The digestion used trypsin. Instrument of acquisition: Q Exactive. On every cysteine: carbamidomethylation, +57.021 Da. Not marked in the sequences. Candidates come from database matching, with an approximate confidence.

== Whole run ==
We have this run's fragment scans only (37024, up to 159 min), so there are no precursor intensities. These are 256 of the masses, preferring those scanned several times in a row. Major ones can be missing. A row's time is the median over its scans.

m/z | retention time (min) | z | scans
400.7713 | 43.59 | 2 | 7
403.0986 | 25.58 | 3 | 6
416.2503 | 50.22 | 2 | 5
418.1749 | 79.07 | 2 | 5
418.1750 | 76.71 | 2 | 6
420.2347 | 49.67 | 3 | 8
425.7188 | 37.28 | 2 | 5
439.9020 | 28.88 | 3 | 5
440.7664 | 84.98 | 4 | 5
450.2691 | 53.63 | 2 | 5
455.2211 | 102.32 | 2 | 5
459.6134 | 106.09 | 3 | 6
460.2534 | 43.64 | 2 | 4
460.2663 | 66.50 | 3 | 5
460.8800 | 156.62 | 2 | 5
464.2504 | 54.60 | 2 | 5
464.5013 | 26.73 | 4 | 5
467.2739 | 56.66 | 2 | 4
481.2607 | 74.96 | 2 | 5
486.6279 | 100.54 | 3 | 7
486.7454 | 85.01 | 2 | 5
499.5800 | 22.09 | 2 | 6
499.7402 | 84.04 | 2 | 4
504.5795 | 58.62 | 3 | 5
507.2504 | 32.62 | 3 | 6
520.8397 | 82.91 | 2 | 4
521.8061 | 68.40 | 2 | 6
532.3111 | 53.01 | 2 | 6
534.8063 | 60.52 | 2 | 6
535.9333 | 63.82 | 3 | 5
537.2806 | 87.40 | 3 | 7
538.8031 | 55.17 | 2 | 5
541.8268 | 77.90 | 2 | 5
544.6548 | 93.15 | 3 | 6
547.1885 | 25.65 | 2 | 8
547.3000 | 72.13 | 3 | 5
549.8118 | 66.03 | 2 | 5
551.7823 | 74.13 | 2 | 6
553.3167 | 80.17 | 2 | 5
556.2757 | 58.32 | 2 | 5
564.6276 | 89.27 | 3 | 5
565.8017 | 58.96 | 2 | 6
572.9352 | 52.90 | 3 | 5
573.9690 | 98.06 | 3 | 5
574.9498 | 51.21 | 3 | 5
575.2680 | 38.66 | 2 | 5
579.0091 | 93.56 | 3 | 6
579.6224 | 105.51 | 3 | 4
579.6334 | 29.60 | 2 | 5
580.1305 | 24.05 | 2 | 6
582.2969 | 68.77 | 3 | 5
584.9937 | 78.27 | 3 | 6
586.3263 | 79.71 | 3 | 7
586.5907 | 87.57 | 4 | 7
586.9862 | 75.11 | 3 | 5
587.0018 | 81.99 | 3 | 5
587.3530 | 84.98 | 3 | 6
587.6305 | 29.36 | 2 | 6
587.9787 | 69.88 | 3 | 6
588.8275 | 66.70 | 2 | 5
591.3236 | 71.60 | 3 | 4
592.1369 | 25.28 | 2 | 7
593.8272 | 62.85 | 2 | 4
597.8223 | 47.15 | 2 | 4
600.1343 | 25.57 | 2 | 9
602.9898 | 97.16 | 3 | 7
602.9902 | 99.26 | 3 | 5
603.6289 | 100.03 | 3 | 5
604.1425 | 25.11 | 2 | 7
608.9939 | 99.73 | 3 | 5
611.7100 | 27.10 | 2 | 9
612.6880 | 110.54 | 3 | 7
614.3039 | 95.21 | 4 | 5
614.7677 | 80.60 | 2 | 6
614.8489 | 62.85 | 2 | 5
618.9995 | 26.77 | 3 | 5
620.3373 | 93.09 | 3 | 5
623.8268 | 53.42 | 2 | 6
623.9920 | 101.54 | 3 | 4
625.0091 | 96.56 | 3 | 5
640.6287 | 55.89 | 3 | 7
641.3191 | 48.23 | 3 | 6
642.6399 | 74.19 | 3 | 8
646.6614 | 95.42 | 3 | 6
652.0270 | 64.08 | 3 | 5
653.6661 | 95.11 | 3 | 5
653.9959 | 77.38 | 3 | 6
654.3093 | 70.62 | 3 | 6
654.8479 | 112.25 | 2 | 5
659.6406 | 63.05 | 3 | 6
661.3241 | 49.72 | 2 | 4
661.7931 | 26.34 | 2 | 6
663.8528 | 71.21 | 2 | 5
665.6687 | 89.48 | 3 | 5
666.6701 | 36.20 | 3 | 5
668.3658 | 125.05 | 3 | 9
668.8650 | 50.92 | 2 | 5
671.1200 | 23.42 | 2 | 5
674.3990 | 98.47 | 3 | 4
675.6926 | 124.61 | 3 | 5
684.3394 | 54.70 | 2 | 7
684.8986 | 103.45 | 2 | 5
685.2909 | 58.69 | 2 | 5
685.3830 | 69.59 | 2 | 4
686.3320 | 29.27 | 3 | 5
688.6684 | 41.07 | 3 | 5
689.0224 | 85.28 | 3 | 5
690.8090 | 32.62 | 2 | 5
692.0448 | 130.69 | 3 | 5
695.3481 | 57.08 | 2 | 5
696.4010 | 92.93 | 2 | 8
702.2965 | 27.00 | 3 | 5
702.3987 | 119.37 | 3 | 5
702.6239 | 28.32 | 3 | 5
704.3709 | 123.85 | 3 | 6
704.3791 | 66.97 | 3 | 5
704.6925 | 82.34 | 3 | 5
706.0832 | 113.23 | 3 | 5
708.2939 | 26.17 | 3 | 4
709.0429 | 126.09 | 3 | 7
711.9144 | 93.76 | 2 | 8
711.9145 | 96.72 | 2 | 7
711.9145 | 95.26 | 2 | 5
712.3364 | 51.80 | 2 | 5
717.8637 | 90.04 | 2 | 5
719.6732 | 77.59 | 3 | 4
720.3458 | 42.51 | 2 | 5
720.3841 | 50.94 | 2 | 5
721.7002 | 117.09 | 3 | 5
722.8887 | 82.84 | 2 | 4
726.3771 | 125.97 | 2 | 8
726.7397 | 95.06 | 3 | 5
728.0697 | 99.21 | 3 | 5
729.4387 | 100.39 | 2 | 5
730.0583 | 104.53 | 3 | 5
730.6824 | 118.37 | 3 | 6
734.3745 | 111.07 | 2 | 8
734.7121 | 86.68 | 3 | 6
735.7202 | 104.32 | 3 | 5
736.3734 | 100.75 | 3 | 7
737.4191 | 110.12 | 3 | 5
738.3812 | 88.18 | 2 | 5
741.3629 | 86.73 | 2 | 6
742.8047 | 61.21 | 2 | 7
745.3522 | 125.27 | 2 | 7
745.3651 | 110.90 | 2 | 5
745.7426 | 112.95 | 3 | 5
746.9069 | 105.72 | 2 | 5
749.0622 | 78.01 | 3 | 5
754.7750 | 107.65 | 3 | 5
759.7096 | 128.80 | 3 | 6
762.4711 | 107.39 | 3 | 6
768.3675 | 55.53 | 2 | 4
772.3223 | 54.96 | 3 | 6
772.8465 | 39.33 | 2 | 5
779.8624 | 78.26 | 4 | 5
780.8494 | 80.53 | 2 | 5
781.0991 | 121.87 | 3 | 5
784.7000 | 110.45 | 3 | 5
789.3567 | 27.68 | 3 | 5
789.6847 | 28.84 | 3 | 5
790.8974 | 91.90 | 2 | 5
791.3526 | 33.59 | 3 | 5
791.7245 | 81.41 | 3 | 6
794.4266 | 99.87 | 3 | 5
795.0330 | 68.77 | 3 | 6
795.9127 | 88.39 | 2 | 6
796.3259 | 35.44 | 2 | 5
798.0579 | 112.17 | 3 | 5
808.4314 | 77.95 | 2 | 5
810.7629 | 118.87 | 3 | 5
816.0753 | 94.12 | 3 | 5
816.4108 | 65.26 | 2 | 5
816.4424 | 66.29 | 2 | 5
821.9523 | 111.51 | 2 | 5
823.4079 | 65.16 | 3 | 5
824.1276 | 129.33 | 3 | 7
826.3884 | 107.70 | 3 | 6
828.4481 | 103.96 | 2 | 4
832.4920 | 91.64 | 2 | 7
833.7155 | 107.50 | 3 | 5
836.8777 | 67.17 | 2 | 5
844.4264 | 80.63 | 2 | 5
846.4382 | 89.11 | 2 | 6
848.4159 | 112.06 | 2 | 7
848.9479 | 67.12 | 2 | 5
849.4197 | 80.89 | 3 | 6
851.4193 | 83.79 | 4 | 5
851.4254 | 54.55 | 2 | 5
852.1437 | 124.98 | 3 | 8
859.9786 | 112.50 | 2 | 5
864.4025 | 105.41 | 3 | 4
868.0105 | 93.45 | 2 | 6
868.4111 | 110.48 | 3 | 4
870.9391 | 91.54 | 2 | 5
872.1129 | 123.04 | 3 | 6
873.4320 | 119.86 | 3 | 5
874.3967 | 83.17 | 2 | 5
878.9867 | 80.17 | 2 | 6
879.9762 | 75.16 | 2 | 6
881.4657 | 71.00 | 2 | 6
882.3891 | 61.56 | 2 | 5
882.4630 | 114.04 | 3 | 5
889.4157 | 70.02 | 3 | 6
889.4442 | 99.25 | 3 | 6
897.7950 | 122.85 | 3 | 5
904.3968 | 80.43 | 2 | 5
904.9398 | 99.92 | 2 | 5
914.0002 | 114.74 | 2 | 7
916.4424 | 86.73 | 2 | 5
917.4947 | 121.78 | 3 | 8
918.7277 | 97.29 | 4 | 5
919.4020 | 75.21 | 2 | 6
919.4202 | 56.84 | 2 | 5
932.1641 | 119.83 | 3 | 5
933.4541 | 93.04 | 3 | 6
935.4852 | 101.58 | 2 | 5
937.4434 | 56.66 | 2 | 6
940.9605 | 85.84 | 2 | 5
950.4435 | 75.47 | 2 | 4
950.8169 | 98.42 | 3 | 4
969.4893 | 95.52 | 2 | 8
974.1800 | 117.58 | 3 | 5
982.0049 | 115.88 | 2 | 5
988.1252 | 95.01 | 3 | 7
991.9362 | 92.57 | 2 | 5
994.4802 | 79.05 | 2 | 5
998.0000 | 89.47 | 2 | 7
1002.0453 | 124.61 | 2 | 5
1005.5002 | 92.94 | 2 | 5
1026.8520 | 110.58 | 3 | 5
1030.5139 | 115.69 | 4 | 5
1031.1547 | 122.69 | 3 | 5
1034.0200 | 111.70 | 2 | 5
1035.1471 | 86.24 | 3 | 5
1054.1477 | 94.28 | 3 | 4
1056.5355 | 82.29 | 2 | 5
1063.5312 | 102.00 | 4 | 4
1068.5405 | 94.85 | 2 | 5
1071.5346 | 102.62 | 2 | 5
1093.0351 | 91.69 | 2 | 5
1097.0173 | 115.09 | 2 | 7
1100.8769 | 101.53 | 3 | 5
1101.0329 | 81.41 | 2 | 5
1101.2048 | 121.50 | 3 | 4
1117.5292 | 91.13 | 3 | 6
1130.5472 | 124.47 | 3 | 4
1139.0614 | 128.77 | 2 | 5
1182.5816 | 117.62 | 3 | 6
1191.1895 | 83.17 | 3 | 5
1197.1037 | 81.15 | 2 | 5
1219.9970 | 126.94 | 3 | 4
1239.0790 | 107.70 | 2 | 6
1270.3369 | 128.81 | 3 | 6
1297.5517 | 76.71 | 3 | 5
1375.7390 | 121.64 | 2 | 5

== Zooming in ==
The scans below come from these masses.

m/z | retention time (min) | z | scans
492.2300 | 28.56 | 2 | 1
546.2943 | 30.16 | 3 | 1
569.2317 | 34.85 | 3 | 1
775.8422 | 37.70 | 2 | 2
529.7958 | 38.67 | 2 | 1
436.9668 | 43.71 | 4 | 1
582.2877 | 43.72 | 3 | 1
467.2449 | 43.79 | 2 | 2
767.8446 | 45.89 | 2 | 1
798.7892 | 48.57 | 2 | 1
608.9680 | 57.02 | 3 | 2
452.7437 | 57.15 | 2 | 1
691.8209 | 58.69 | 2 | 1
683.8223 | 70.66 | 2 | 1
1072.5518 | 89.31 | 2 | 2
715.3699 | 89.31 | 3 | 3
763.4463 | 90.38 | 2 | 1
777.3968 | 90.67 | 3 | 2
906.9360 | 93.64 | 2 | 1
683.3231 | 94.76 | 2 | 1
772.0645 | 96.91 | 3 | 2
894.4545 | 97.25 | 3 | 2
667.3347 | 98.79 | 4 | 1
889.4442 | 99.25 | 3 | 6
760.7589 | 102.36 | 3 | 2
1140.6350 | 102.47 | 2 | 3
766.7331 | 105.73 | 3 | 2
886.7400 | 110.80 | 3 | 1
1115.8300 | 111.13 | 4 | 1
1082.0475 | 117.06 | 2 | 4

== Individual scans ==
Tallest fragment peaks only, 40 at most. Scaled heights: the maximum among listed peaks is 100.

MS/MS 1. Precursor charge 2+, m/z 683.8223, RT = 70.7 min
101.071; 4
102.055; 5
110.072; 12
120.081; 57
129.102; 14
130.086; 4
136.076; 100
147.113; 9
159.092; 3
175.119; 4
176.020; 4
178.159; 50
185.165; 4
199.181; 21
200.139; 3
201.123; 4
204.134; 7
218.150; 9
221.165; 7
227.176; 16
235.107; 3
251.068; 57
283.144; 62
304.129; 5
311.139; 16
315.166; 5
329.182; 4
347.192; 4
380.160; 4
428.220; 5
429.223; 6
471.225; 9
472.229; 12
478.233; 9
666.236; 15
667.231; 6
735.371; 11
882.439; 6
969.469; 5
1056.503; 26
Peak annotations: 147.113: y1 | 218.150: y2 | 347.192: y3 | 478.233: y4 | 735.371: y7 | 882.439: y8 | 969.469: y9 | 1056.503: y10 | 311.139: b2 | 129.102: y1-H2O | 130.086: y1-NH3 | 200.139: y2-H2O | 201.123: y2-NH3 | 329.182: y3-H2O | 380.160: b3-H2O | 283.144: a2 | 235.107: int. FS | 102.055: imm E | 120.081: imm F | 136.076: imm Y
Best hit: YFSSFGTVMEAK 99%

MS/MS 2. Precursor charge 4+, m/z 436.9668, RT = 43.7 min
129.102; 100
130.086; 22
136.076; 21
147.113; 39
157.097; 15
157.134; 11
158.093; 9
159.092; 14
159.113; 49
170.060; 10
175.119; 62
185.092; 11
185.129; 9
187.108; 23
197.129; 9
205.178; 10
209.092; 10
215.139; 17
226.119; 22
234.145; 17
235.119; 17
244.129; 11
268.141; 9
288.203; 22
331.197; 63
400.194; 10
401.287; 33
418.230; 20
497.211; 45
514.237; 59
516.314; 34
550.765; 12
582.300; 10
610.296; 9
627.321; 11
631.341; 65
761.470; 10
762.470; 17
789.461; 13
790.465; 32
Peak annotations: 175.119: y1 | 288.203: y2 | 401.287: y3 | 516.314: y4 | 631.341: y5 | 400.194: b3 | 514.237: b4 | 627.321: b5 | 158.093: y1-NH3 | 550.765: y9-H2O^2+ | 268.141: b2-NH3 | 497.211: b4-NH3 | 610.296: b5-NH3
Best hit: QRDNLEDDKDDLIR 99%

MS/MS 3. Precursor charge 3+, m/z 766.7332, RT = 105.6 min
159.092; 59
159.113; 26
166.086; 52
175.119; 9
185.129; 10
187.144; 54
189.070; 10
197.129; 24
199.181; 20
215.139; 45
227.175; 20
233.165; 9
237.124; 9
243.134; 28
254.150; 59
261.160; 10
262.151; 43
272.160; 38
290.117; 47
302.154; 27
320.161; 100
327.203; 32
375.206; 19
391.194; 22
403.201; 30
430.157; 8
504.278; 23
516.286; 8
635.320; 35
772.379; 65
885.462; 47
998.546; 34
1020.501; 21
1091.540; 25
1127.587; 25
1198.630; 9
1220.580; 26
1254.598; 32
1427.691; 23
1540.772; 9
Peak annotations: 175.119: y1 | 262.151: y2 | 391.194: y3 | 504.278: y4 | 635.320: y5 | 772.379: y6 | 885.462: y7 | 998.546: y8 | 1127.587: y9 | 1198.630: y10 | 1427.691: y12 | 1540.772: y13 | 215.139: b2 | 272.160: b3 | 403.201: b4 | 516.286: b5 | 197.129: b2-H2O | 254.150: b3-H2O | 187.144: a2 | 375.206: a4 | 189.070: int. GM | 199.181: int. LL-CO | 227.175: int. LL | 243.134: int. LE | 290.117: int. TGM | 302.154: int. GML | 430.157: int. DNAE
Best hit: ITGMLLEIDNAELLHMLESR 99%

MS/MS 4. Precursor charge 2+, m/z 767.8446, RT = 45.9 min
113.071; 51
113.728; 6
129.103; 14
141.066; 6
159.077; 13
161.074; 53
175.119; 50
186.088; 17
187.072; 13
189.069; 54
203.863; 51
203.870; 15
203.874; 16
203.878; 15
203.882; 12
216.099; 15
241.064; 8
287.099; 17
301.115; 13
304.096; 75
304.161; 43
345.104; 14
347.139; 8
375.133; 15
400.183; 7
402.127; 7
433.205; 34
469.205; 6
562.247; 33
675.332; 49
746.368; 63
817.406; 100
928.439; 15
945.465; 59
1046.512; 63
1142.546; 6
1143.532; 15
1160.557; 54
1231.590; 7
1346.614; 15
Peak annotations: 175.119: y1 | 304.161: y2 | 433.205: y3 | 562.247: y4 | 675.332: y5 | 746.368: y6 | 817.406: y7 | 945.465: y8 | 1046.512: y9 | 1160.557: y10 | 1231.590: y11 | 1346.614: y12 | 189.069: b2 | 304.096: b3 | 375.133: b4 | 928.439: y8-NH3 | 1142.546: y10-H2O | 1143.532: y10-NH3 | 161.074: a2 | 347.139: a4 | 159.077: int. DA-CO | 186.088: int. AN | 187.072: int. DA | 216.099: int. NT | 301.115: int. DAN
Best hit: GMDANTQAALEEER 99%

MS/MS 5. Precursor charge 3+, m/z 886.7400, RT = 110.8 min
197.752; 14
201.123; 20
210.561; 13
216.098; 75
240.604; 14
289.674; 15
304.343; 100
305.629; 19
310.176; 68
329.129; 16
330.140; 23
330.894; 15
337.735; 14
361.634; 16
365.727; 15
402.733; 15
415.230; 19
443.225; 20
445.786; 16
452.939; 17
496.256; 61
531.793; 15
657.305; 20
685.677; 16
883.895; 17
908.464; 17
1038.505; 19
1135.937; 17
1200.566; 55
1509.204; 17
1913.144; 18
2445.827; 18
Peak annotations: 310.176: y2 | 496.256: y3 | 908.464: y7 | 1200.566: y9 | 216.098: b2 | 330.140: b3 | 443.225: b4 | 657.305: y10-H2O^2+ | 415.230: a4
Best hit: TNNIMLTMGSDFMYENANLWYK at M+2 90%

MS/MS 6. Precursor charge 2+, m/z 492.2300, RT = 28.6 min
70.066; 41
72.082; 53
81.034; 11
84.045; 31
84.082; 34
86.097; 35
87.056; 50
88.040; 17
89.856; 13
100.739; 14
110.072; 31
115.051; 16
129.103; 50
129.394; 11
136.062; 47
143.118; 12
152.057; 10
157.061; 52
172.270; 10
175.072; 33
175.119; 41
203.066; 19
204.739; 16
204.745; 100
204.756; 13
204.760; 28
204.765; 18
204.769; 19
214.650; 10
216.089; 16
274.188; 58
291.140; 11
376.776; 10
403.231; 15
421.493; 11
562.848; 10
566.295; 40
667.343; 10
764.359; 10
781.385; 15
Peak annotations: 175.119: y1 | 274.188: y2 | 403.231: y3 | 566.295: y4 | 667.343: y5 | 781.385: y6 | 203.066: b2 | 764.359: y6-NH3 | 175.072: a2 | 72.082: imm V | 84.045: imm E-H2O | 87.056: imm N | 88.040: imm D
Best hit: SDNTYEVR 90%

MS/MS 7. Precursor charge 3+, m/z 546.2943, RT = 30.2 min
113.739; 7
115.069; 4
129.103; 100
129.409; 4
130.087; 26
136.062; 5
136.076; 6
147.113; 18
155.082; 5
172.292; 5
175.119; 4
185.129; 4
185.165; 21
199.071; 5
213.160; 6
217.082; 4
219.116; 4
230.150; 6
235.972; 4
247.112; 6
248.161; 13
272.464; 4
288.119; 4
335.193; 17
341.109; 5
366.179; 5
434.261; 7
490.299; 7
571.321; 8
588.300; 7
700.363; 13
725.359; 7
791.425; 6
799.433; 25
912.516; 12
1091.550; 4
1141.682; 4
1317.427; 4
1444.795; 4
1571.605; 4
Peak annotations: 147.113: y1 | 248.161: y2 | 335.193: y3 | 434.261: y4 | 571.321: y5 | 700.363: y6 | 799.433: y7 | 912.516: y8 | 230.150: b2 | 588.300: b6 | 725.359: b7 | 129.103: y1-H2O | 130.087: y1-NH3 | 288.119: int. TDA | 366.179: int. VEH
Best hit: KTDATAHIVEHVSTK 99%

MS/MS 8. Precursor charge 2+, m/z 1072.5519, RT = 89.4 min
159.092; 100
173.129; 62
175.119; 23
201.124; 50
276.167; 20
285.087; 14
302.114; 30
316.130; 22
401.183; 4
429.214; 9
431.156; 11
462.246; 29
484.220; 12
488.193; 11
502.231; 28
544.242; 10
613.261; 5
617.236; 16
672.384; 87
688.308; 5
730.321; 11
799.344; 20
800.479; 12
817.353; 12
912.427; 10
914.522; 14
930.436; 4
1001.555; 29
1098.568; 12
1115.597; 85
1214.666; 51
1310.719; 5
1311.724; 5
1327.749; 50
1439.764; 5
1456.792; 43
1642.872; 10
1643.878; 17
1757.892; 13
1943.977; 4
Peak annotations: 175.119: y1 | 276.167: y2 | 462.246: y3 | 672.384: y5 | 800.479: y6 | 914.522: y7 | 1001.555: y8 | 1115.597: y9 | 1214.666: y10 | 1327.749: y11 | 1456.792: y12 | 1642.872: y13 | 1757.892: y14 | 1943.977: y15 | 201.124: b2 | 502.231: b4 | 688.308: b5 | 817.353: b6 | 930.436: b7 | 1098.568: y9-NH3 | 1310.719: y11-NH3 | 1439.764: y12-NH3 | 484.220: b4-H2O | 799.344: b6-H2O | 912.427: b7-H2O | 173.129: a2 | 302.114: int. WD | 316.130: int. WE | 401.183: int. VWD | 429.214: int. WEL | 431.156: int. DWE | 488.193: int. WDW | 544.242: int. DWEL | 617.236: int. WDWE | 159.092: imm W | 1311.724: y11-NH3 isotope | 1643.878: y13 isotope
Best hit: TVWDWELVNSNKPIWTR 99%

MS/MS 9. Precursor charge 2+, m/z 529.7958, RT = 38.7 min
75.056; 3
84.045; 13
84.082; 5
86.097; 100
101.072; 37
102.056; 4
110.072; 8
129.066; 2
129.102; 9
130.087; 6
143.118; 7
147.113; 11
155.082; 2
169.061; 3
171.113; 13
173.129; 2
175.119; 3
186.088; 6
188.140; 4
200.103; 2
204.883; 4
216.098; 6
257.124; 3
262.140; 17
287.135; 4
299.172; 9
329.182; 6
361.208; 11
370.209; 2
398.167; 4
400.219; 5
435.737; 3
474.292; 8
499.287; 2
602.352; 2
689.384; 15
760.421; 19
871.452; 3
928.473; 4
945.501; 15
Peak annotations: 147.113: y1 | 262.140: y2 | 361.208: y3 | 474.292: y4 | 602.352: y5 | 689.384: y6 | 760.421: y7 | 945.501: y9 | 171.113: b2 | 299.172: b3 | 370.209: b4 | 129.102: y1-H2O | 130.087: y1-NH3 | 871.452: y8-NH3 | 435.737: y8-H2O^2+ | 928.473: y9-NH3 | 143.118: a2 | 186.088: int. GQ | 200.103: int. QA | 216.098: int. SQ | 257.124: int. GQA | 287.135: int. QAS | 329.182: int. SQL | 400.219: int. ASQL | 84.045: imm Q-NH3 | 84.082: imm K-NH3 | 86.097: imm L/I | 101.072: imm Q
Best hit: LGQASQLVDK 99%

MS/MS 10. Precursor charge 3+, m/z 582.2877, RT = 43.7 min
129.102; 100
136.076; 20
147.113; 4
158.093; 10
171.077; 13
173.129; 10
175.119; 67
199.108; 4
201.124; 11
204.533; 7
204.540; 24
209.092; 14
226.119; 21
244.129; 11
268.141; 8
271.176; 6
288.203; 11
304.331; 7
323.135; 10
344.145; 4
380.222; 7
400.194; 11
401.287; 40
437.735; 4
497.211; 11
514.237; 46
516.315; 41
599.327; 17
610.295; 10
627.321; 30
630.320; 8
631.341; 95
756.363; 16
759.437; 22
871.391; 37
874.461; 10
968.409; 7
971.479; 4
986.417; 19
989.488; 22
Same neutral mass as scan 2, in a different charge state and at about the same time. Recurring here: that scan's b3, b4, b5, y1, y2, y3, y4 and y5.
Peak annotations: 175.119: y1 | 288.203: y2 | 401.287: y3 | 516.315: y4 | 631.341: y5 | 759.437: y6 | 380.222: y6^2+ | 874.461: y7 | 437.735: y7^2+ | 989.488: y8 | 400.194: b3 | 514.237: b4 | 627.321: b5 | 756.363: b6 | 871.391: b7 | 986.417: b8 | 158.093: y1-NH3 | 271.176: y2-NH3 | 971.479: y8-H2O | 268.141: b2-NH3 | 497.211: b4-NH3 | 610.295: b5-NH3 | 968.409: b8-H2O | 599.327: a5 | 244.129: int. DK | 344.145: int. DDL
Best hit: QRDNLEDDKDDLIR 99%

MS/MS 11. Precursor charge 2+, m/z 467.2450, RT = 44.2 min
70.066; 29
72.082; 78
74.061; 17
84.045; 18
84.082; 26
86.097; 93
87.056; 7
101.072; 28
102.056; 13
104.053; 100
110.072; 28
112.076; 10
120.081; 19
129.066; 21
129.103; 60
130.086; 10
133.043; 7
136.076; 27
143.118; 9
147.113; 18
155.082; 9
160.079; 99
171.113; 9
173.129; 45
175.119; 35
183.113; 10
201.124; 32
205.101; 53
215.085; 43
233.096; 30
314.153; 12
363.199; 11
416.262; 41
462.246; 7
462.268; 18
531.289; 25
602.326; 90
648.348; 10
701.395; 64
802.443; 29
Peak annotations: 175.119: y1 | 416.262: y3 | 531.289: y4 | 602.326: y5 | 701.395: y6 | 802.443: y7 | 233.096: b2 | 215.085: b2-H2O | 314.153: b3-H2O | 205.101: a2 | 143.118: int. VA-CO | 171.113: int. VA | 173.129: int. TV-CO | 183.113: int. TV-H2O | 201.124: int. TV | 72.082: imm V | 74.061: imm T | 84.045: imm Q-NH3 | 86.097: imm L/I | 101.072: imm Q | 104.053: imm M
Best hit: MTVADQLR 99%

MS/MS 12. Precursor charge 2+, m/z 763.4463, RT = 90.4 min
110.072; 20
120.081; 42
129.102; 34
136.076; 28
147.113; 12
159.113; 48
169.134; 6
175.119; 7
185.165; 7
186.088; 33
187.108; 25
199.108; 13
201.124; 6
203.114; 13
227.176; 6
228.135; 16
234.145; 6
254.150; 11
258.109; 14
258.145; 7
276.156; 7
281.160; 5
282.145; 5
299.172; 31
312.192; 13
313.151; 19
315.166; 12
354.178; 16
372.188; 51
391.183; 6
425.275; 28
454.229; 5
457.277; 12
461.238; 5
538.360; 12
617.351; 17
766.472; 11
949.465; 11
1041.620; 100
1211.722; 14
Peak annotations: 147.113: y1 | 276.156: y2 | 391.183: y3 | 617.351: y5 | 1041.620: y9 | 1211.722: y11 | 187.108: b2 | 315.166: b3 | 372.188: b4 | 129.102: y1-H2O | 258.145: y2-H2O | 354.178: b4-H2O | 159.113: a2 | 186.088: int. QG | 199.108: int. PT | 227.176: int. LI | 228.135: int. VQ | 299.172: int. QGI | 312.192: int. IPT | 425.275: int. IPTL | 538.360: int. PTLIL
Best hit: SVQGIPTLILLDEK 99%

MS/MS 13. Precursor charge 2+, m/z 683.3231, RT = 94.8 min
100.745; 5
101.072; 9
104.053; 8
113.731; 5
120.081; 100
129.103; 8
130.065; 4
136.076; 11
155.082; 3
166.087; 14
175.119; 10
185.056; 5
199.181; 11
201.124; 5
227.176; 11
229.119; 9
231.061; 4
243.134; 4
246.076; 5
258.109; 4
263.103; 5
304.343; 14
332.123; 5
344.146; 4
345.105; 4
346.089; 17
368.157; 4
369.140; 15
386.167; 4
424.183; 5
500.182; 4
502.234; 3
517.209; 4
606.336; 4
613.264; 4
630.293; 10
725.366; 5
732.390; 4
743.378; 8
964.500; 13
Peak annotations: 166.087: y1 | 386.167: b4 | 517.209: b5 | 630.293: b6 | 743.378: b7 | 263.103: y2-NH3 | 368.157: b4-H2O | 369.140: b4-NH3 | 500.182: b5-NH3 | 613.264: b6-NH3 | 725.366: b7-H2O | 101.072: a1 | 199.181: int. IL-CO | 201.124: int. LD-CO | 227.176: int. IL | 229.119: int. LD | 231.061: int. DD | 258.109: int. AAD | 344.146: int. LDD | 345.105: int. DDN | 104.053: imm M | 120.081: imm F
Best hit: QAADMILLDDNF 90%

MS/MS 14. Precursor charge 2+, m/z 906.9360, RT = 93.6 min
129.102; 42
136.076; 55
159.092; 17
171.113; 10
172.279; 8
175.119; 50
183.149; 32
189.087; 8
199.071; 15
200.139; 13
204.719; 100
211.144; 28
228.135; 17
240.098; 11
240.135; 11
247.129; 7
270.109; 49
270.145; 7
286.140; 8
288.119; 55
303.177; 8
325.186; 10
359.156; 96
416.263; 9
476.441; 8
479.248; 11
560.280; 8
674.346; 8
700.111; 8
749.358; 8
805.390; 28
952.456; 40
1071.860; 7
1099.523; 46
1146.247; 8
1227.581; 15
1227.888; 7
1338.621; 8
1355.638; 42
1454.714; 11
Peak annotations: 175.119: y1 | 303.177: y2 | 416.263: y3 | 674.346: y5 | 805.390: y6 | 952.456: y7 | 1099.523: y8 | 1227.581: y9 | 1355.638: y10 | 1454.714: y11 | 288.119: b3 | 359.156: b4 | 1338.621: y10-NH3 | 199.071: b2-H2O | 270.109: b3-H2O | 189.087: a2 | 171.113: int. AV | 200.139: int. VQ-CO | 228.135: int. VQ
Best hit: DTAAVQQFFMEEIQR 99%

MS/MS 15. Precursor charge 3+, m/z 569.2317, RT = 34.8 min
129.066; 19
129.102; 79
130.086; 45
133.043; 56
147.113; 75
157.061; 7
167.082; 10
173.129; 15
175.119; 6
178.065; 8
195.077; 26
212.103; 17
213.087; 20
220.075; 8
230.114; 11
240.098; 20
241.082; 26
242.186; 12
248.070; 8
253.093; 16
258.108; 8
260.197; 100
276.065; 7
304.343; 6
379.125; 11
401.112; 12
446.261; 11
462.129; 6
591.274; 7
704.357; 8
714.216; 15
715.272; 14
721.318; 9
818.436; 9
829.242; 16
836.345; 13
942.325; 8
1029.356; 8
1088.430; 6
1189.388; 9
Peak annotations: 147.113: y1 | 260.197: y2 | 446.261: y4 | 721.318: y6 | 836.345: y7 | 1088.430: y9 | 258.108: b2 | 129.102: y1-H2O | 130.086: y1-NH3 | 242.186: y2-H2O | 240.098: b2-H2O | 241.082: b2-NH3 | 401.112: b3-NH3 | 715.272: b6-H2O | 230.114: a2 | 220.075: int. CS-CO | 248.070: int. CS | 253.093: int. DH | 276.065: int. DC | 462.129: int. DCDA | 133.043: imm C(cam)
Best hit: QECSIDHDCDADLK 99%

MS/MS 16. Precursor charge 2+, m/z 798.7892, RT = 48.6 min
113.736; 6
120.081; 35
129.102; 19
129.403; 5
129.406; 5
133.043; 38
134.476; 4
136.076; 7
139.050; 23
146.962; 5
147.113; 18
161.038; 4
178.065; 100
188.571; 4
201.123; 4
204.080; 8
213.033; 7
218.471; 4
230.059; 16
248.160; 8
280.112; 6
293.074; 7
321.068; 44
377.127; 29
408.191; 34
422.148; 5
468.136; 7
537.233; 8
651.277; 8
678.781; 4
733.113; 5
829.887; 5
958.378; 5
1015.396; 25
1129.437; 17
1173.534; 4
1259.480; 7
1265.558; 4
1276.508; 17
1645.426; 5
Peak annotations: 147.113: y1 | 248.160: y2 | 408.191: y3 | 537.233: y4 | 651.277: y5 | 958.378: y7 | 1015.396: y8 | 1129.437: y9 | 1276.508: y10 | 321.068: b2 | 468.136: b3 | 129.102: y1-H2O | 1259.480: y10-NH3 | 133.043: a1 | 293.074: a2 | 422.148: int. CFN | 120.081: imm F
Best hit: CCFNGCFNECTK 99%

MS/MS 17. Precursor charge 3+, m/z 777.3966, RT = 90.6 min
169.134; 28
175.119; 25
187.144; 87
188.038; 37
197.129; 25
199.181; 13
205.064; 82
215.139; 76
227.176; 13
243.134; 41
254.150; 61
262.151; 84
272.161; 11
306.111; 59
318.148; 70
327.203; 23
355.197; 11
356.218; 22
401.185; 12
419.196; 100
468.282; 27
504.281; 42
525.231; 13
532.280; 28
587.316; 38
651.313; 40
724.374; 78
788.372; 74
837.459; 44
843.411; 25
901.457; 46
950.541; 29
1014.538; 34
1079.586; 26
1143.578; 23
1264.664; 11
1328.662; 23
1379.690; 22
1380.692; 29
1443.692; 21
Relative to scan 3, the neutral mass is about 31.99 Da heavier. Recurring here: that scan's b2, b3, y1, y2 and y4.
Peak annotations: 175.119: y1 | 262.151: y2 | 504.281: y4 | 651.313: y5 | 788.372: y6 | 901.457: y7 | 1014.538: y8 | 1143.578: y9 | 1328.662: y11 | 1443.692: y12 | 843.411: y14^2+ | 215.139: b2 | 272.161: b3 | 419.196: b4 | 532.280: b5 | 587.316: y5-CH4SO | 724.374: y6-CH4SO | 837.459: y7-CH4SO | 950.541: y8-CH4SO | 1079.586: y9-CH4SO | 1264.664: y11-CH4SO | 1379.690: y12-CH4SO | 197.129: b2-H2O | 254.150: b3-H2O | 355.197: b4-CH4SO | 401.185: b4-H2O | 468.282: b5-CH4SO | 187.144: a2 | 199.181: int. LL-CO | 205.064: int. GM[Oxidation] | 227.176: int. LL | 243.134: int. LE | 306.111: int. TGM[Oxidation] | 318.148: int. GM[Oxidation]L | 356.218: int. LLE | 1380.692: y12-CH4SO isotope
Best hit: ITGM[Oxidation]LLEIDNAELLHM[Oxidation]LESR 99%

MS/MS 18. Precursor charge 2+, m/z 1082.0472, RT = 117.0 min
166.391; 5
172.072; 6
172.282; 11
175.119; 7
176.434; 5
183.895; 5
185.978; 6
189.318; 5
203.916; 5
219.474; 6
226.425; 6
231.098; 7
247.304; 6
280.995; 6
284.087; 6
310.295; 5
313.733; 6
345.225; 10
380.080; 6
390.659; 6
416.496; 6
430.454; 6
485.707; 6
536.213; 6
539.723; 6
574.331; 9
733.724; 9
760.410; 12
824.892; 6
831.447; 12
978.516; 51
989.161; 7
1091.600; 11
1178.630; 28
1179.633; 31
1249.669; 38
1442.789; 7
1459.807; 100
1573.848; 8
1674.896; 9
Peak annotations: 175.119: y1 | 345.225: y3 | 574.331: y5 | 760.410: y6 | 831.447: y7 | 978.516: y8 | 1091.600: y9 | 1178.630: y10 | 1249.669: y11 | 1459.807: y13 | 1573.848: y14 | 1674.896: y15 | 172.072: b2 | 1442.789: y13-NH3 | 284.087: b3-NH3 | 231.098: int. ET | 1179.633: y10 isotope
Best hit: GNETSTNPIASIFAWTQGLR 99%

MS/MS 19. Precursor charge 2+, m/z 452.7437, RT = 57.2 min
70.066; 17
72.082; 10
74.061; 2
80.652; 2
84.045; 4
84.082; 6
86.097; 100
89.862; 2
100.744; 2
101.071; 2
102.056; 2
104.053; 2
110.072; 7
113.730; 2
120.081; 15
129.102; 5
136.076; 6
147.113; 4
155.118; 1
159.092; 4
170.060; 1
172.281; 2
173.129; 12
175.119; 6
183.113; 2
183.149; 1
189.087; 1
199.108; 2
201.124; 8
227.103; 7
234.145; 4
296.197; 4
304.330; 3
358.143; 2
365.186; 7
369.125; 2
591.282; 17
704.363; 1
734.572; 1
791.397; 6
Peak annotations: 147.113: y1 | 234.145: y2 | 365.186: y3 | 591.282: y5 | 704.363: y6 | 791.397: y7 | 201.124: b2 | 129.102: y1-H2O | 183.113: b2-H2O | 296.197: b3-H2O | 173.129: a2 | 199.108: int. PE-CO | 227.103: int. PE | 358.143: int. PEM | 70.066: imm P | 84.045: imm E-H2O | 84.082: imm K-NH3 | 86.097: imm L/I | 102.056: imm E | 104.053: imm M
Best hit: LSLPEMSK 90%

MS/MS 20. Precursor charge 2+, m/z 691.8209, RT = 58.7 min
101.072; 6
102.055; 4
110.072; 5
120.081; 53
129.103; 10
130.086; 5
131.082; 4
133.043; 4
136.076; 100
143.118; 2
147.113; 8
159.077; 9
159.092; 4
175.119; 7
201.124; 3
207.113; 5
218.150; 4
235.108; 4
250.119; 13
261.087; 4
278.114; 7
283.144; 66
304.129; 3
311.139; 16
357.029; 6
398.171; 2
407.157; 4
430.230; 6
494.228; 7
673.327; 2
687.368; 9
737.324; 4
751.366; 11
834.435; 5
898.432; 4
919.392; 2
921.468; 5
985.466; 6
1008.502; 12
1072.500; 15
Relative to scan 1, this peptide measures about 16.00 Da heavier. Recurring here: that scan's b2, y1 and y2. Shifted by that mass: scan 1's y4 to 494.228, y7 to 751.366, y8 to 898.432, y9 to 985.466, y10 to 1072.500.
Peak annotations: 147.113: y1 | 218.150: y2 | 494.228: y4 | 751.366: y7 | 898.432: y8 | 985.466: y9 | 1072.500: y10 | 311.139: b2 | 398.171: b3 | 129.103: y1-H2O | 130.086: y1-NH3 | 201.124: y2-NH3 | 430.230: y4-CH4SO | 687.368: y7-CH4SO | 834.435: y8-CH4SO | 921.468: y9-CH4SO | 1008.502: y10-CH4SO | 283.144: a2 | 131.082: int. GT-CO | 159.077: int. GT | 207.113: int. FS-CO | 235.108: int. FS | 102.055: imm E | 120.081: imm F | 136.076: imm Y
Best hit: YFSSFGTVM[Oxidation]EAK 99%

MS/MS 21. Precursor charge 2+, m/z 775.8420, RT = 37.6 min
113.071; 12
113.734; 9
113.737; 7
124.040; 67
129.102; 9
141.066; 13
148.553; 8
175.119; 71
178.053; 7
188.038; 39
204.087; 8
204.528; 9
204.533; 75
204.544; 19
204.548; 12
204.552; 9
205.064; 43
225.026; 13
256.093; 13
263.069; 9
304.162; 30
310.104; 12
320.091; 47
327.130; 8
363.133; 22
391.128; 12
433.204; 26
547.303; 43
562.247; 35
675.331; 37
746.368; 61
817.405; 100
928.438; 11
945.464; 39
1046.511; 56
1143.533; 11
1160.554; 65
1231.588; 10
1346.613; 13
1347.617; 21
Relative to scan 4, this peptide measures about 15.99 Da heavier. Shared peaks include scan 4's y5, y6, y7, y8, y9, y10, y11 and y12. Moved by the same mass: scan 4's b2 to 205.064, b3 to 320.091, b4 to 391.128.
Peak annotations: 175.119: y1 | 304.162: y2 | 433.204: y3 | 562.247: y4 | 675.331: y5 | 746.368: y6 | 817.405: y7 | 945.464: y8 | 1046.511: y9 | 1160.554: y10 | 1231.588: y11 | 1346.613: y12 | 205.064: b2 | 320.091: b3 | 391.128: b4 | 928.438: y8-NH3 | 1143.533: y10-NH3 | 141.066: b2-CH4SO | 256.093: b3-CH4SO | 327.130: b4-CH4SO | 363.133: a4 | 263.069: int. M[Oxidation]D
Best hit: GM[Oxidation]DANTQAALEEER 99%

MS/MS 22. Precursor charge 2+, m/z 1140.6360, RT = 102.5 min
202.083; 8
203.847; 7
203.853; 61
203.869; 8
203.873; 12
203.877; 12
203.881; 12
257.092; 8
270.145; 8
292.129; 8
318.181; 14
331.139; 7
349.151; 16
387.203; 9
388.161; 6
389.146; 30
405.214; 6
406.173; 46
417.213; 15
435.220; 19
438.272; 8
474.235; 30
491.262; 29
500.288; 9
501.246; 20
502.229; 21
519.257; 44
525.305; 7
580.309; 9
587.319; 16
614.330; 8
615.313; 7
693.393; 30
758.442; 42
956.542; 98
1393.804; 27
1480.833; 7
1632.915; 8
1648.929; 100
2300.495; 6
Peak annotations: 435.220: y4 | 758.442: y7 | 956.542: y9 | 1393.804: y13 | 1480.833: y14 | 1648.929: y16 | 202.083: b2 | 349.151: b3 | 406.173: b4 | 519.257: b5 | 417.213: y4-H2O | 331.139: b3-H2O | 388.161: b4-H2O | 389.146: b4-NH3 | 501.246: b5-H2O | 502.229: b5-NH3 | 614.330: b6-H2O | 615.313: b6-NH3 | 491.262: a5 | 292.129: int. SFG | 318.181: int. FGL | 405.214: int. SFGL | 438.272: int. PLNI | 525.305: int. PLLSN | 580.309: int. PASPLN
Best hit: NSFGLIPASPLNIPTPLLSNSK 90%

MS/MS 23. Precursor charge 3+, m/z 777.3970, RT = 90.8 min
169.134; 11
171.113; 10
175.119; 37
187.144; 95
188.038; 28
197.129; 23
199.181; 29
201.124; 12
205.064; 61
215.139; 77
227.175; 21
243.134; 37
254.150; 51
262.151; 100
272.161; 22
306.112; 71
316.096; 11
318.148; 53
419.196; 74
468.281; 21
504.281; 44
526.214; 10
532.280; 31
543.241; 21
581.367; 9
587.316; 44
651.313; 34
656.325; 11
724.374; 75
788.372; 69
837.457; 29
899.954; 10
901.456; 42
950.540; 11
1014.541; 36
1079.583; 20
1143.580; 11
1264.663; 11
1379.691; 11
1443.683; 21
Same precursor as scan 17 and at about the same time. Recurring here: that scan's y2, y4, y5, y6, y7, y8, y9 and y12.
Peak annotations: 175.119: y1 | 262.151: y2 | 504.281: y4 | 651.313: y5 | 788.372: y6 | 901.456: y7 | 1014.541: y8 | 1143.580: y9 | 1443.683: y12 | 899.954: y15^2+ | 215.139: b2 | 272.161: b3 | 419.196: b4 | 532.280: b5 | 587.316: y5-CH4SO | 724.374: y6-CH4SO | 837.457: y7-CH4SO | 950.540: y8-CH4SO | 1079.583: y9-CH4SO | 1264.663: y11-CH4SO | 656.325: y11-NH3^2+ | 1379.691: y12-CH4SO | 197.129: b2-H2O | 254.150: b3-H2O | 468.281: b5-CH4SO | 581.367: b6-CH4SO | 187.144: a2 | 199.181: int. LL-CO | 205.064: int. GM[Oxidation] | 227.175: int. LL | 243.134: int. LE | 306.112: int. TGM[Oxidation] | 318.148: int. GM[Oxidation]L
Best hit: ITGM[Oxidation]LLEIDNAELLHM[Oxidation]LESR 99%

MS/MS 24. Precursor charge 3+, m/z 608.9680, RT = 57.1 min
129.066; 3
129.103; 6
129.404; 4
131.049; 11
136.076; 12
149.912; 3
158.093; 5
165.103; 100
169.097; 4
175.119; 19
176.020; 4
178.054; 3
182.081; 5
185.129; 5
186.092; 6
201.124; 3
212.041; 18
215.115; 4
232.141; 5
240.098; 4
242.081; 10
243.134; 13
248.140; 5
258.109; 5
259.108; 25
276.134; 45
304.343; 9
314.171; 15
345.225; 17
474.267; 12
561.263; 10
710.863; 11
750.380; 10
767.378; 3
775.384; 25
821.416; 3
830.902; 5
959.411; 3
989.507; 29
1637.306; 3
Peak annotations: 175.119: y1 | 232.141: y2 | 345.225: y3 | 474.267: y4 | 750.380: y6 | 821.416: y7 | 989.507: y9 | 710.863: y13^2+ | 775.384: y14^2+ | 276.134: b2 | 158.093: y1-NH3 | 215.115: y2-NH3 | 830.902: y15-NH3^2+ | 259.108: b2-NH3 | 248.140: a2 | 169.097: int. PA | 240.098: int. QE-H2O | 243.134: int. EL | 258.109: int. QE
Best hit: FQESSTRPAAFEELGR 99%

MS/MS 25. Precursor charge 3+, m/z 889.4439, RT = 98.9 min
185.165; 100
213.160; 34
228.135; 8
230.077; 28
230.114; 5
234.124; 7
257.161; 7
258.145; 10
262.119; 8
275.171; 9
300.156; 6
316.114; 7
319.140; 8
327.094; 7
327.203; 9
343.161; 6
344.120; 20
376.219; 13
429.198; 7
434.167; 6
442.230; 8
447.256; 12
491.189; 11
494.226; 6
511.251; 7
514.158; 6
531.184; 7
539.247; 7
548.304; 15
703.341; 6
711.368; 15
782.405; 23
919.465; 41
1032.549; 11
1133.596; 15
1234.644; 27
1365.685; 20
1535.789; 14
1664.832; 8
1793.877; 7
Peak annotations: 275.171: y2 | 376.219: y3 | 447.256: y4 | 548.304: y5 | 711.368: y6 | 782.405: y7 | 919.465: y8 | 1032.549: y9 | 1133.596: y10 | 1234.644: y11 | 1365.685: y12 | 1535.789: y14 | 1664.832: y15 | 1793.877: y16 | 213.160: b2 | 327.203: b3 | 442.230: b4 | 703.341: b6 | 257.161: y2-H2O | 258.145: y2-NH3 | 539.247: b5-NH3 | 185.165: a2 | 228.135: int. IN | 230.077: int. ND | 230.114: int. TQ | 234.124: int. NF-CO | 262.119: int. NF | 300.156: int. GIE | 316.114: int. EEG | 319.140: int. NFG | 343.161: int. IND | 344.120: int. NDN | 429.198: int. GIEE | 434.167: int. DNFG | 491.189: int. NDNF
Best hit: VINDNFGIEEGLMTTIHAYTATQK 99%

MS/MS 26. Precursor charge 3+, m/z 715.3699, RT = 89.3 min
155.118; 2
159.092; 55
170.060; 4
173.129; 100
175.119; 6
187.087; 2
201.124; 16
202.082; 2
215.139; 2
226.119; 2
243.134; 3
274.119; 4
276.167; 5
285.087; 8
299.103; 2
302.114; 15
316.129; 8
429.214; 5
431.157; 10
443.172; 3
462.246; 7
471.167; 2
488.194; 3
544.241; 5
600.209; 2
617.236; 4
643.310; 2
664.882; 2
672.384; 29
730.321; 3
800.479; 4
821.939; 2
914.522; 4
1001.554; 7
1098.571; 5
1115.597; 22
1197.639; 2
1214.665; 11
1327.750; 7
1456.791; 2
Same neutral mass as scan 8, at another charge and at about the same time. The peaks in common include that scan's y5, y6, y7, y8, y9, y10, y11 and y12.
Peak annotations: 175.119: y1 | 276.167: y2 | 462.246: y3 | 672.384: y5 | 800.479: y6 | 914.522: y7 | 1001.554: y8 | 1115.597: y9 | 1214.665: y10 | 1327.750: y11 | 1456.791: y12 | 821.939: y13^2+ | 201.124: b2 | 1098.571: y9-NH3 | 1197.639: y10-NH3 | 173.129: a2 | 202.082: int. NS | 215.139: int. EL-CO | 243.134: int. EL | 274.119: int. WD-CO | 302.114: int. WD | 316.129: int. WE | 429.214: int. WEL | 431.157: int. DWE | 488.194: int. WDW | 544.241: int. DWEL | 617.236: int. WDWE | 159.092: imm W
Best hit: TVWDWELVNSNKPIWTR 99%

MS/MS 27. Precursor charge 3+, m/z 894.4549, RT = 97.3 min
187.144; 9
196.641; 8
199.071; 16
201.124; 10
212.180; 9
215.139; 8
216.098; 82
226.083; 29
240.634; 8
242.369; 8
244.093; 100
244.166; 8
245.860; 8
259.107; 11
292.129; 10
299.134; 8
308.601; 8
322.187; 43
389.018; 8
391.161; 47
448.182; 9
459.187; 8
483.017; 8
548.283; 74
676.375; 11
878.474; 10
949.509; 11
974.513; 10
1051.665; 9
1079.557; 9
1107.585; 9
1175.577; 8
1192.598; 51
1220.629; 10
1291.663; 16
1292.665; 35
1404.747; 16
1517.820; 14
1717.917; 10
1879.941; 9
Peak annotations: 322.187: y2 | 548.283: y4 | 676.375: y5 | 878.474: y7 | 949.509: y8 | 1192.598: y10 | 1291.663: y11 | 1404.747: y12 | 1517.820: y13 | 1717.917: y15 | 244.093: b2 | 391.161: b3 | 448.182: b4 | 1175.577: y10-NH3 | 226.083: b2-H2O | 216.098: a2 | 201.124: int. SL | 292.129: int. FGS
Best hit: NEFGSLSTQAELLVNEATTKPEFR 99%

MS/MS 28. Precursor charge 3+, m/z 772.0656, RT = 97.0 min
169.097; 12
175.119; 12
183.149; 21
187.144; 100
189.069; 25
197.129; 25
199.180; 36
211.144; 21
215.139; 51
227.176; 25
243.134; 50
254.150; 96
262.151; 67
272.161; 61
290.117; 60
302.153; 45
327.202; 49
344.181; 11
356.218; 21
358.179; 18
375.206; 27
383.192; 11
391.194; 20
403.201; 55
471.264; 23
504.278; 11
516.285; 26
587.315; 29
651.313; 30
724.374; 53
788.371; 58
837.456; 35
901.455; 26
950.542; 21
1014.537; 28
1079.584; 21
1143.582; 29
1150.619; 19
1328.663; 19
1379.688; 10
Compared with scan 17, this peptide measures about 15.99 Da lighter. Shared peaks include that scan's y2, y4, y5, y6, y7, y8, y9 and y11. Shifted by that mass: scan 17's b4 to 403.201, b5 to 516.285.
Peak annotations: 175.119: y1 | 262.151: y2 | 391.194: y3 | 504.278: y4 | 651.313: y5 | 788.371: y6 | 901.455: y7 | 1014.537: y8 | 1143.582: y9 | 1328.663: y11 | 215.139: b2 | 272.161: b3 | 403.201: b4 | 516.285: b5 | 587.315: y5-CH4SO | 724.374: y6-CH4SO | 837.456: y7-CH4SO | 950.542: y8-CH4SO | 1079.584: y9-CH4SO | 1150.619: y10-CH4SO | 1379.688: y12-CH4SO | 197.129: b2-H2O | 254.150: b3-H2O | 187.144: a2 | 375.206: a4 | 189.069: int. GM | 199.180: int. LL-CO | 227.176: int. LL | 243.134: int. LE | 290.117: int. TGM | 302.153: int. GML | 356.218: int. LLE
Best hit: ITGMLLEIDNAELLHM[Oxidation]LESR 99%

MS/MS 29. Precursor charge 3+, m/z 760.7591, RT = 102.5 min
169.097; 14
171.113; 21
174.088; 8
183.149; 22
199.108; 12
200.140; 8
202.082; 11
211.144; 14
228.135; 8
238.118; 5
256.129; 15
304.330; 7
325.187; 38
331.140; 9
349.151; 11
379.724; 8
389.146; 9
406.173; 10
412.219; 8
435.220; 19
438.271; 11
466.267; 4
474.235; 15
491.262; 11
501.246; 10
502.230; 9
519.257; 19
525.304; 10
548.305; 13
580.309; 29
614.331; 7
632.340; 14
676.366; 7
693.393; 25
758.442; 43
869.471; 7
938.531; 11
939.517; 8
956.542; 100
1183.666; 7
Same neutral mass as scan 22, at another charge and at about the same time. Recurring here: that scan's b2, b3, b4, b5, y4, y7 and y9.
Peak annotations: 435.220: y4 | 548.305: y5 | 758.442: y7 | 379.724: y7^2+ | 956.542: y9 | 1183.666: y11 | 202.082: b2 | 349.151: b3 | 406.173: b4 | 519.257: b5 | 632.340: b6 | 938.531: y9-H2O | 939.517: y9-NH3 | 331.140: b3-H2O | 389.146: b4-NH3 | 501.246: b5-H2O | 502.230: b5-NH3 | 614.331: b6-H2O | 174.088: a2 | 491.262: a5 | 169.097: int. PA | 171.113: int. GL | 183.149: int. IP-CO | 199.108: int. PT | 200.140: int. LN-CO | 211.144: int. IP | 228.135: int. LN | 238.118: int. PAS-H2O | 256.129: int. PAS | 325.187: int. PLN | 412.219: int. SPLN | 438.271: int. PLNI | 466.267: int. PASPL | 525.304: int. PLLSN | 580.309: int. PASPLN
Best hit: NSFGLIPASPLNIPTPLLSNSK 90%

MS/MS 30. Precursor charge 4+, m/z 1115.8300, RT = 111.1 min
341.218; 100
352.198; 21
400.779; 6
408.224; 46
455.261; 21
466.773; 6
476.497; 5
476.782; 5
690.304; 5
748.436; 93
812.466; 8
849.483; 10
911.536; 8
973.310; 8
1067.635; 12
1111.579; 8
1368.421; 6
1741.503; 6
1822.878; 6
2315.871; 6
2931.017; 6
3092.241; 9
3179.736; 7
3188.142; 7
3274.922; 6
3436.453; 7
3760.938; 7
Peak annotations: 341.218: y3 | 455.261: y4 | 748.436: y7 | 849.483: y8 | 1111.579: y10 | 352.198: b3 | 812.466: b7 | 911.536: b8 | 1067.635: b9 | 408.224: int. PPVN
Best hit: THLFTLVVRPDNTFEVFVDQTSVNSGSLLEDFTPPVNPPK at M+3 55%

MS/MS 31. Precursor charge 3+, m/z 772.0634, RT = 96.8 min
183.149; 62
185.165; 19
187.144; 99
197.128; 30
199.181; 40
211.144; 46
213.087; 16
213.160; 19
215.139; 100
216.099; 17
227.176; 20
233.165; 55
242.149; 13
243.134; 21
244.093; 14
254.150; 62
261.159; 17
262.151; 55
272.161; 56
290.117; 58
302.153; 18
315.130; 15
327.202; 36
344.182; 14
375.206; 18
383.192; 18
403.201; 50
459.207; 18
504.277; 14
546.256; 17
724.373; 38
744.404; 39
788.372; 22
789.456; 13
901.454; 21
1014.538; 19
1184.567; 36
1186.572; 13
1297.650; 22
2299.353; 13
Same precursor as scan 28 and at about the same time. Recurring here: scan 28's b2, b3, b4, y2, y4, y6, y7 and y8.
Peak annotations: 262.151: y2 | 504.277: y4 | 788.372: y6 | 901.454: y7 | 1014.538: y8 | 215.139: b2 | 272.161: b3 | 403.201: b4 | 724.373: y6-CH4SO | 197.128: b2-H2O | 254.150: b3-H2O | 187.144: a2 | 375.206: a4 | 199.181: int. LL-CO | 227.176: int. LL | 243.134: int. LE | 290.117: int. TGM | 302.153: int. GML | 315.130: int. NAE
Best hit: ITGMLLEIDNAELLHM[Oxidation]LESR 90%

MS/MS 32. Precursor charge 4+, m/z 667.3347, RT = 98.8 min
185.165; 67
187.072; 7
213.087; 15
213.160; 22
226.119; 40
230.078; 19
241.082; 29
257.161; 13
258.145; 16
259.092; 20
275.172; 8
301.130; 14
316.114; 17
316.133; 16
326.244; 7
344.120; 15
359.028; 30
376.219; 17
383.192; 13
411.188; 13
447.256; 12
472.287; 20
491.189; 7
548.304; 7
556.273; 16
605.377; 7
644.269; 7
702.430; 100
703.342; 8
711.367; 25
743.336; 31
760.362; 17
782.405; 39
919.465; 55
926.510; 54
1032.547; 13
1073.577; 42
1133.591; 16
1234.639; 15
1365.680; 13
The same neutral mass as scan 25, in a different charge state and at about the same time. Recurring here: that scan's y5, y6, y7, y8, y9, y10, y11 and y12.
Peak annotations: 275.172: y2 | 376.219: y3 | 447.256: y4 | 548.304: y5 | 711.367: y6 | 782.405: y7 | 919.465: y8 | 1032.547: y9 | 1133.591: y10 | 1234.639: y11 | 1365.680: y12 | 213.160: b2 | 556.273: b5 | 703.342: b6 | 760.362: b7 | 257.161: y2-H2O | 258.145: y2-NH3 | 383.192: y7-NH3^2+ | 743.336: b7-NH3 | 185.165: a2 | 187.072: int. EG | 230.078: int. ND | 241.082: int. EE-H2O | 259.092: int. EE | 316.114: int. EEG | 344.120: int. NDN | 491.189: int. NDNF
Best hit: VINDNFGIEEGLMTTIHAYTATQK 99%
Probably co-isolated: SLIRPFPDFPQPGILFR (3+), giving 605.377: y5 | 702.430: y6 | 926.510: b8 | 1073.577: b9

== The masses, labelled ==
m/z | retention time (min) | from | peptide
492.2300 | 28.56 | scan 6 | SDNTYEVR
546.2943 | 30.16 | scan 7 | KTDATAHIVEHVSTK
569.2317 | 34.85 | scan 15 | QECSIDHDCDADLK
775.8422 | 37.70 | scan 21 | GM[Oxidation]DANTQAALEEER
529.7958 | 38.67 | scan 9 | LGQASQLVDK
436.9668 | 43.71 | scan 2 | QRDNLEDDKDDLIR
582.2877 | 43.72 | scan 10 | QRDNLEDDKDDLIR
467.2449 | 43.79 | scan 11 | MTVADQLR
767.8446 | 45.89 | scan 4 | GMDANTQAALEEER
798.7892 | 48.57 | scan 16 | CCFNGCFNECTK
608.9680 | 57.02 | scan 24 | FQESSTRPAAFEELGR
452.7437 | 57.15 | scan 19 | LSLPEMSK
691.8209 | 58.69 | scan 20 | YFSSFGTVM[Oxidation]EAK
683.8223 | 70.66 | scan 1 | YFSSFGTVMEAK
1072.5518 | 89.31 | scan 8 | TVWDWELVNSNKPIWTR
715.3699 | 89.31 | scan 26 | TVWDWELVNSNKPIWTR
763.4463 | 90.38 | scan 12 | SVQGIPTLILLDEK
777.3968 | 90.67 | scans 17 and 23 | ITGM[Oxidation]LLEIDNAELLHM[Oxidation]LESR
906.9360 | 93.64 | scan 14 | DTAAVQQFFMEEIQR
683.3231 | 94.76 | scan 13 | QAADMILLDDNF
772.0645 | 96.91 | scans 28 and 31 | ITGMLLEIDNAELLHM[Oxidation]LESR
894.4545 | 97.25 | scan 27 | NEFGSLSTQAELLVNEATTKPEFR
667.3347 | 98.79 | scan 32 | VINDNFGIEEGLMTTIHAYTATQK
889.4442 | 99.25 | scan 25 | VINDNFGIEEGLMTTIHAYTATQK
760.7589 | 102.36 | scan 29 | NSFGLIPASPLNIPTPLLSNSK
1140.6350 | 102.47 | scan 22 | NSFGLIPASPLNIPTPLLSNSK
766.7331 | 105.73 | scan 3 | ITGMLLEIDNAELLHMLESR
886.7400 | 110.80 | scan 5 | TNNIMLTMGSDFMYENANLWYK at M+2
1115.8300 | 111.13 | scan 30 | THLFTLVVRPDNTFEVFVDQTSVNSGSLLEDFTPPVNPPK at M+3 (uncertain)
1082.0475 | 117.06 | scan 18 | GNETSTNPIASIFAWTQGLR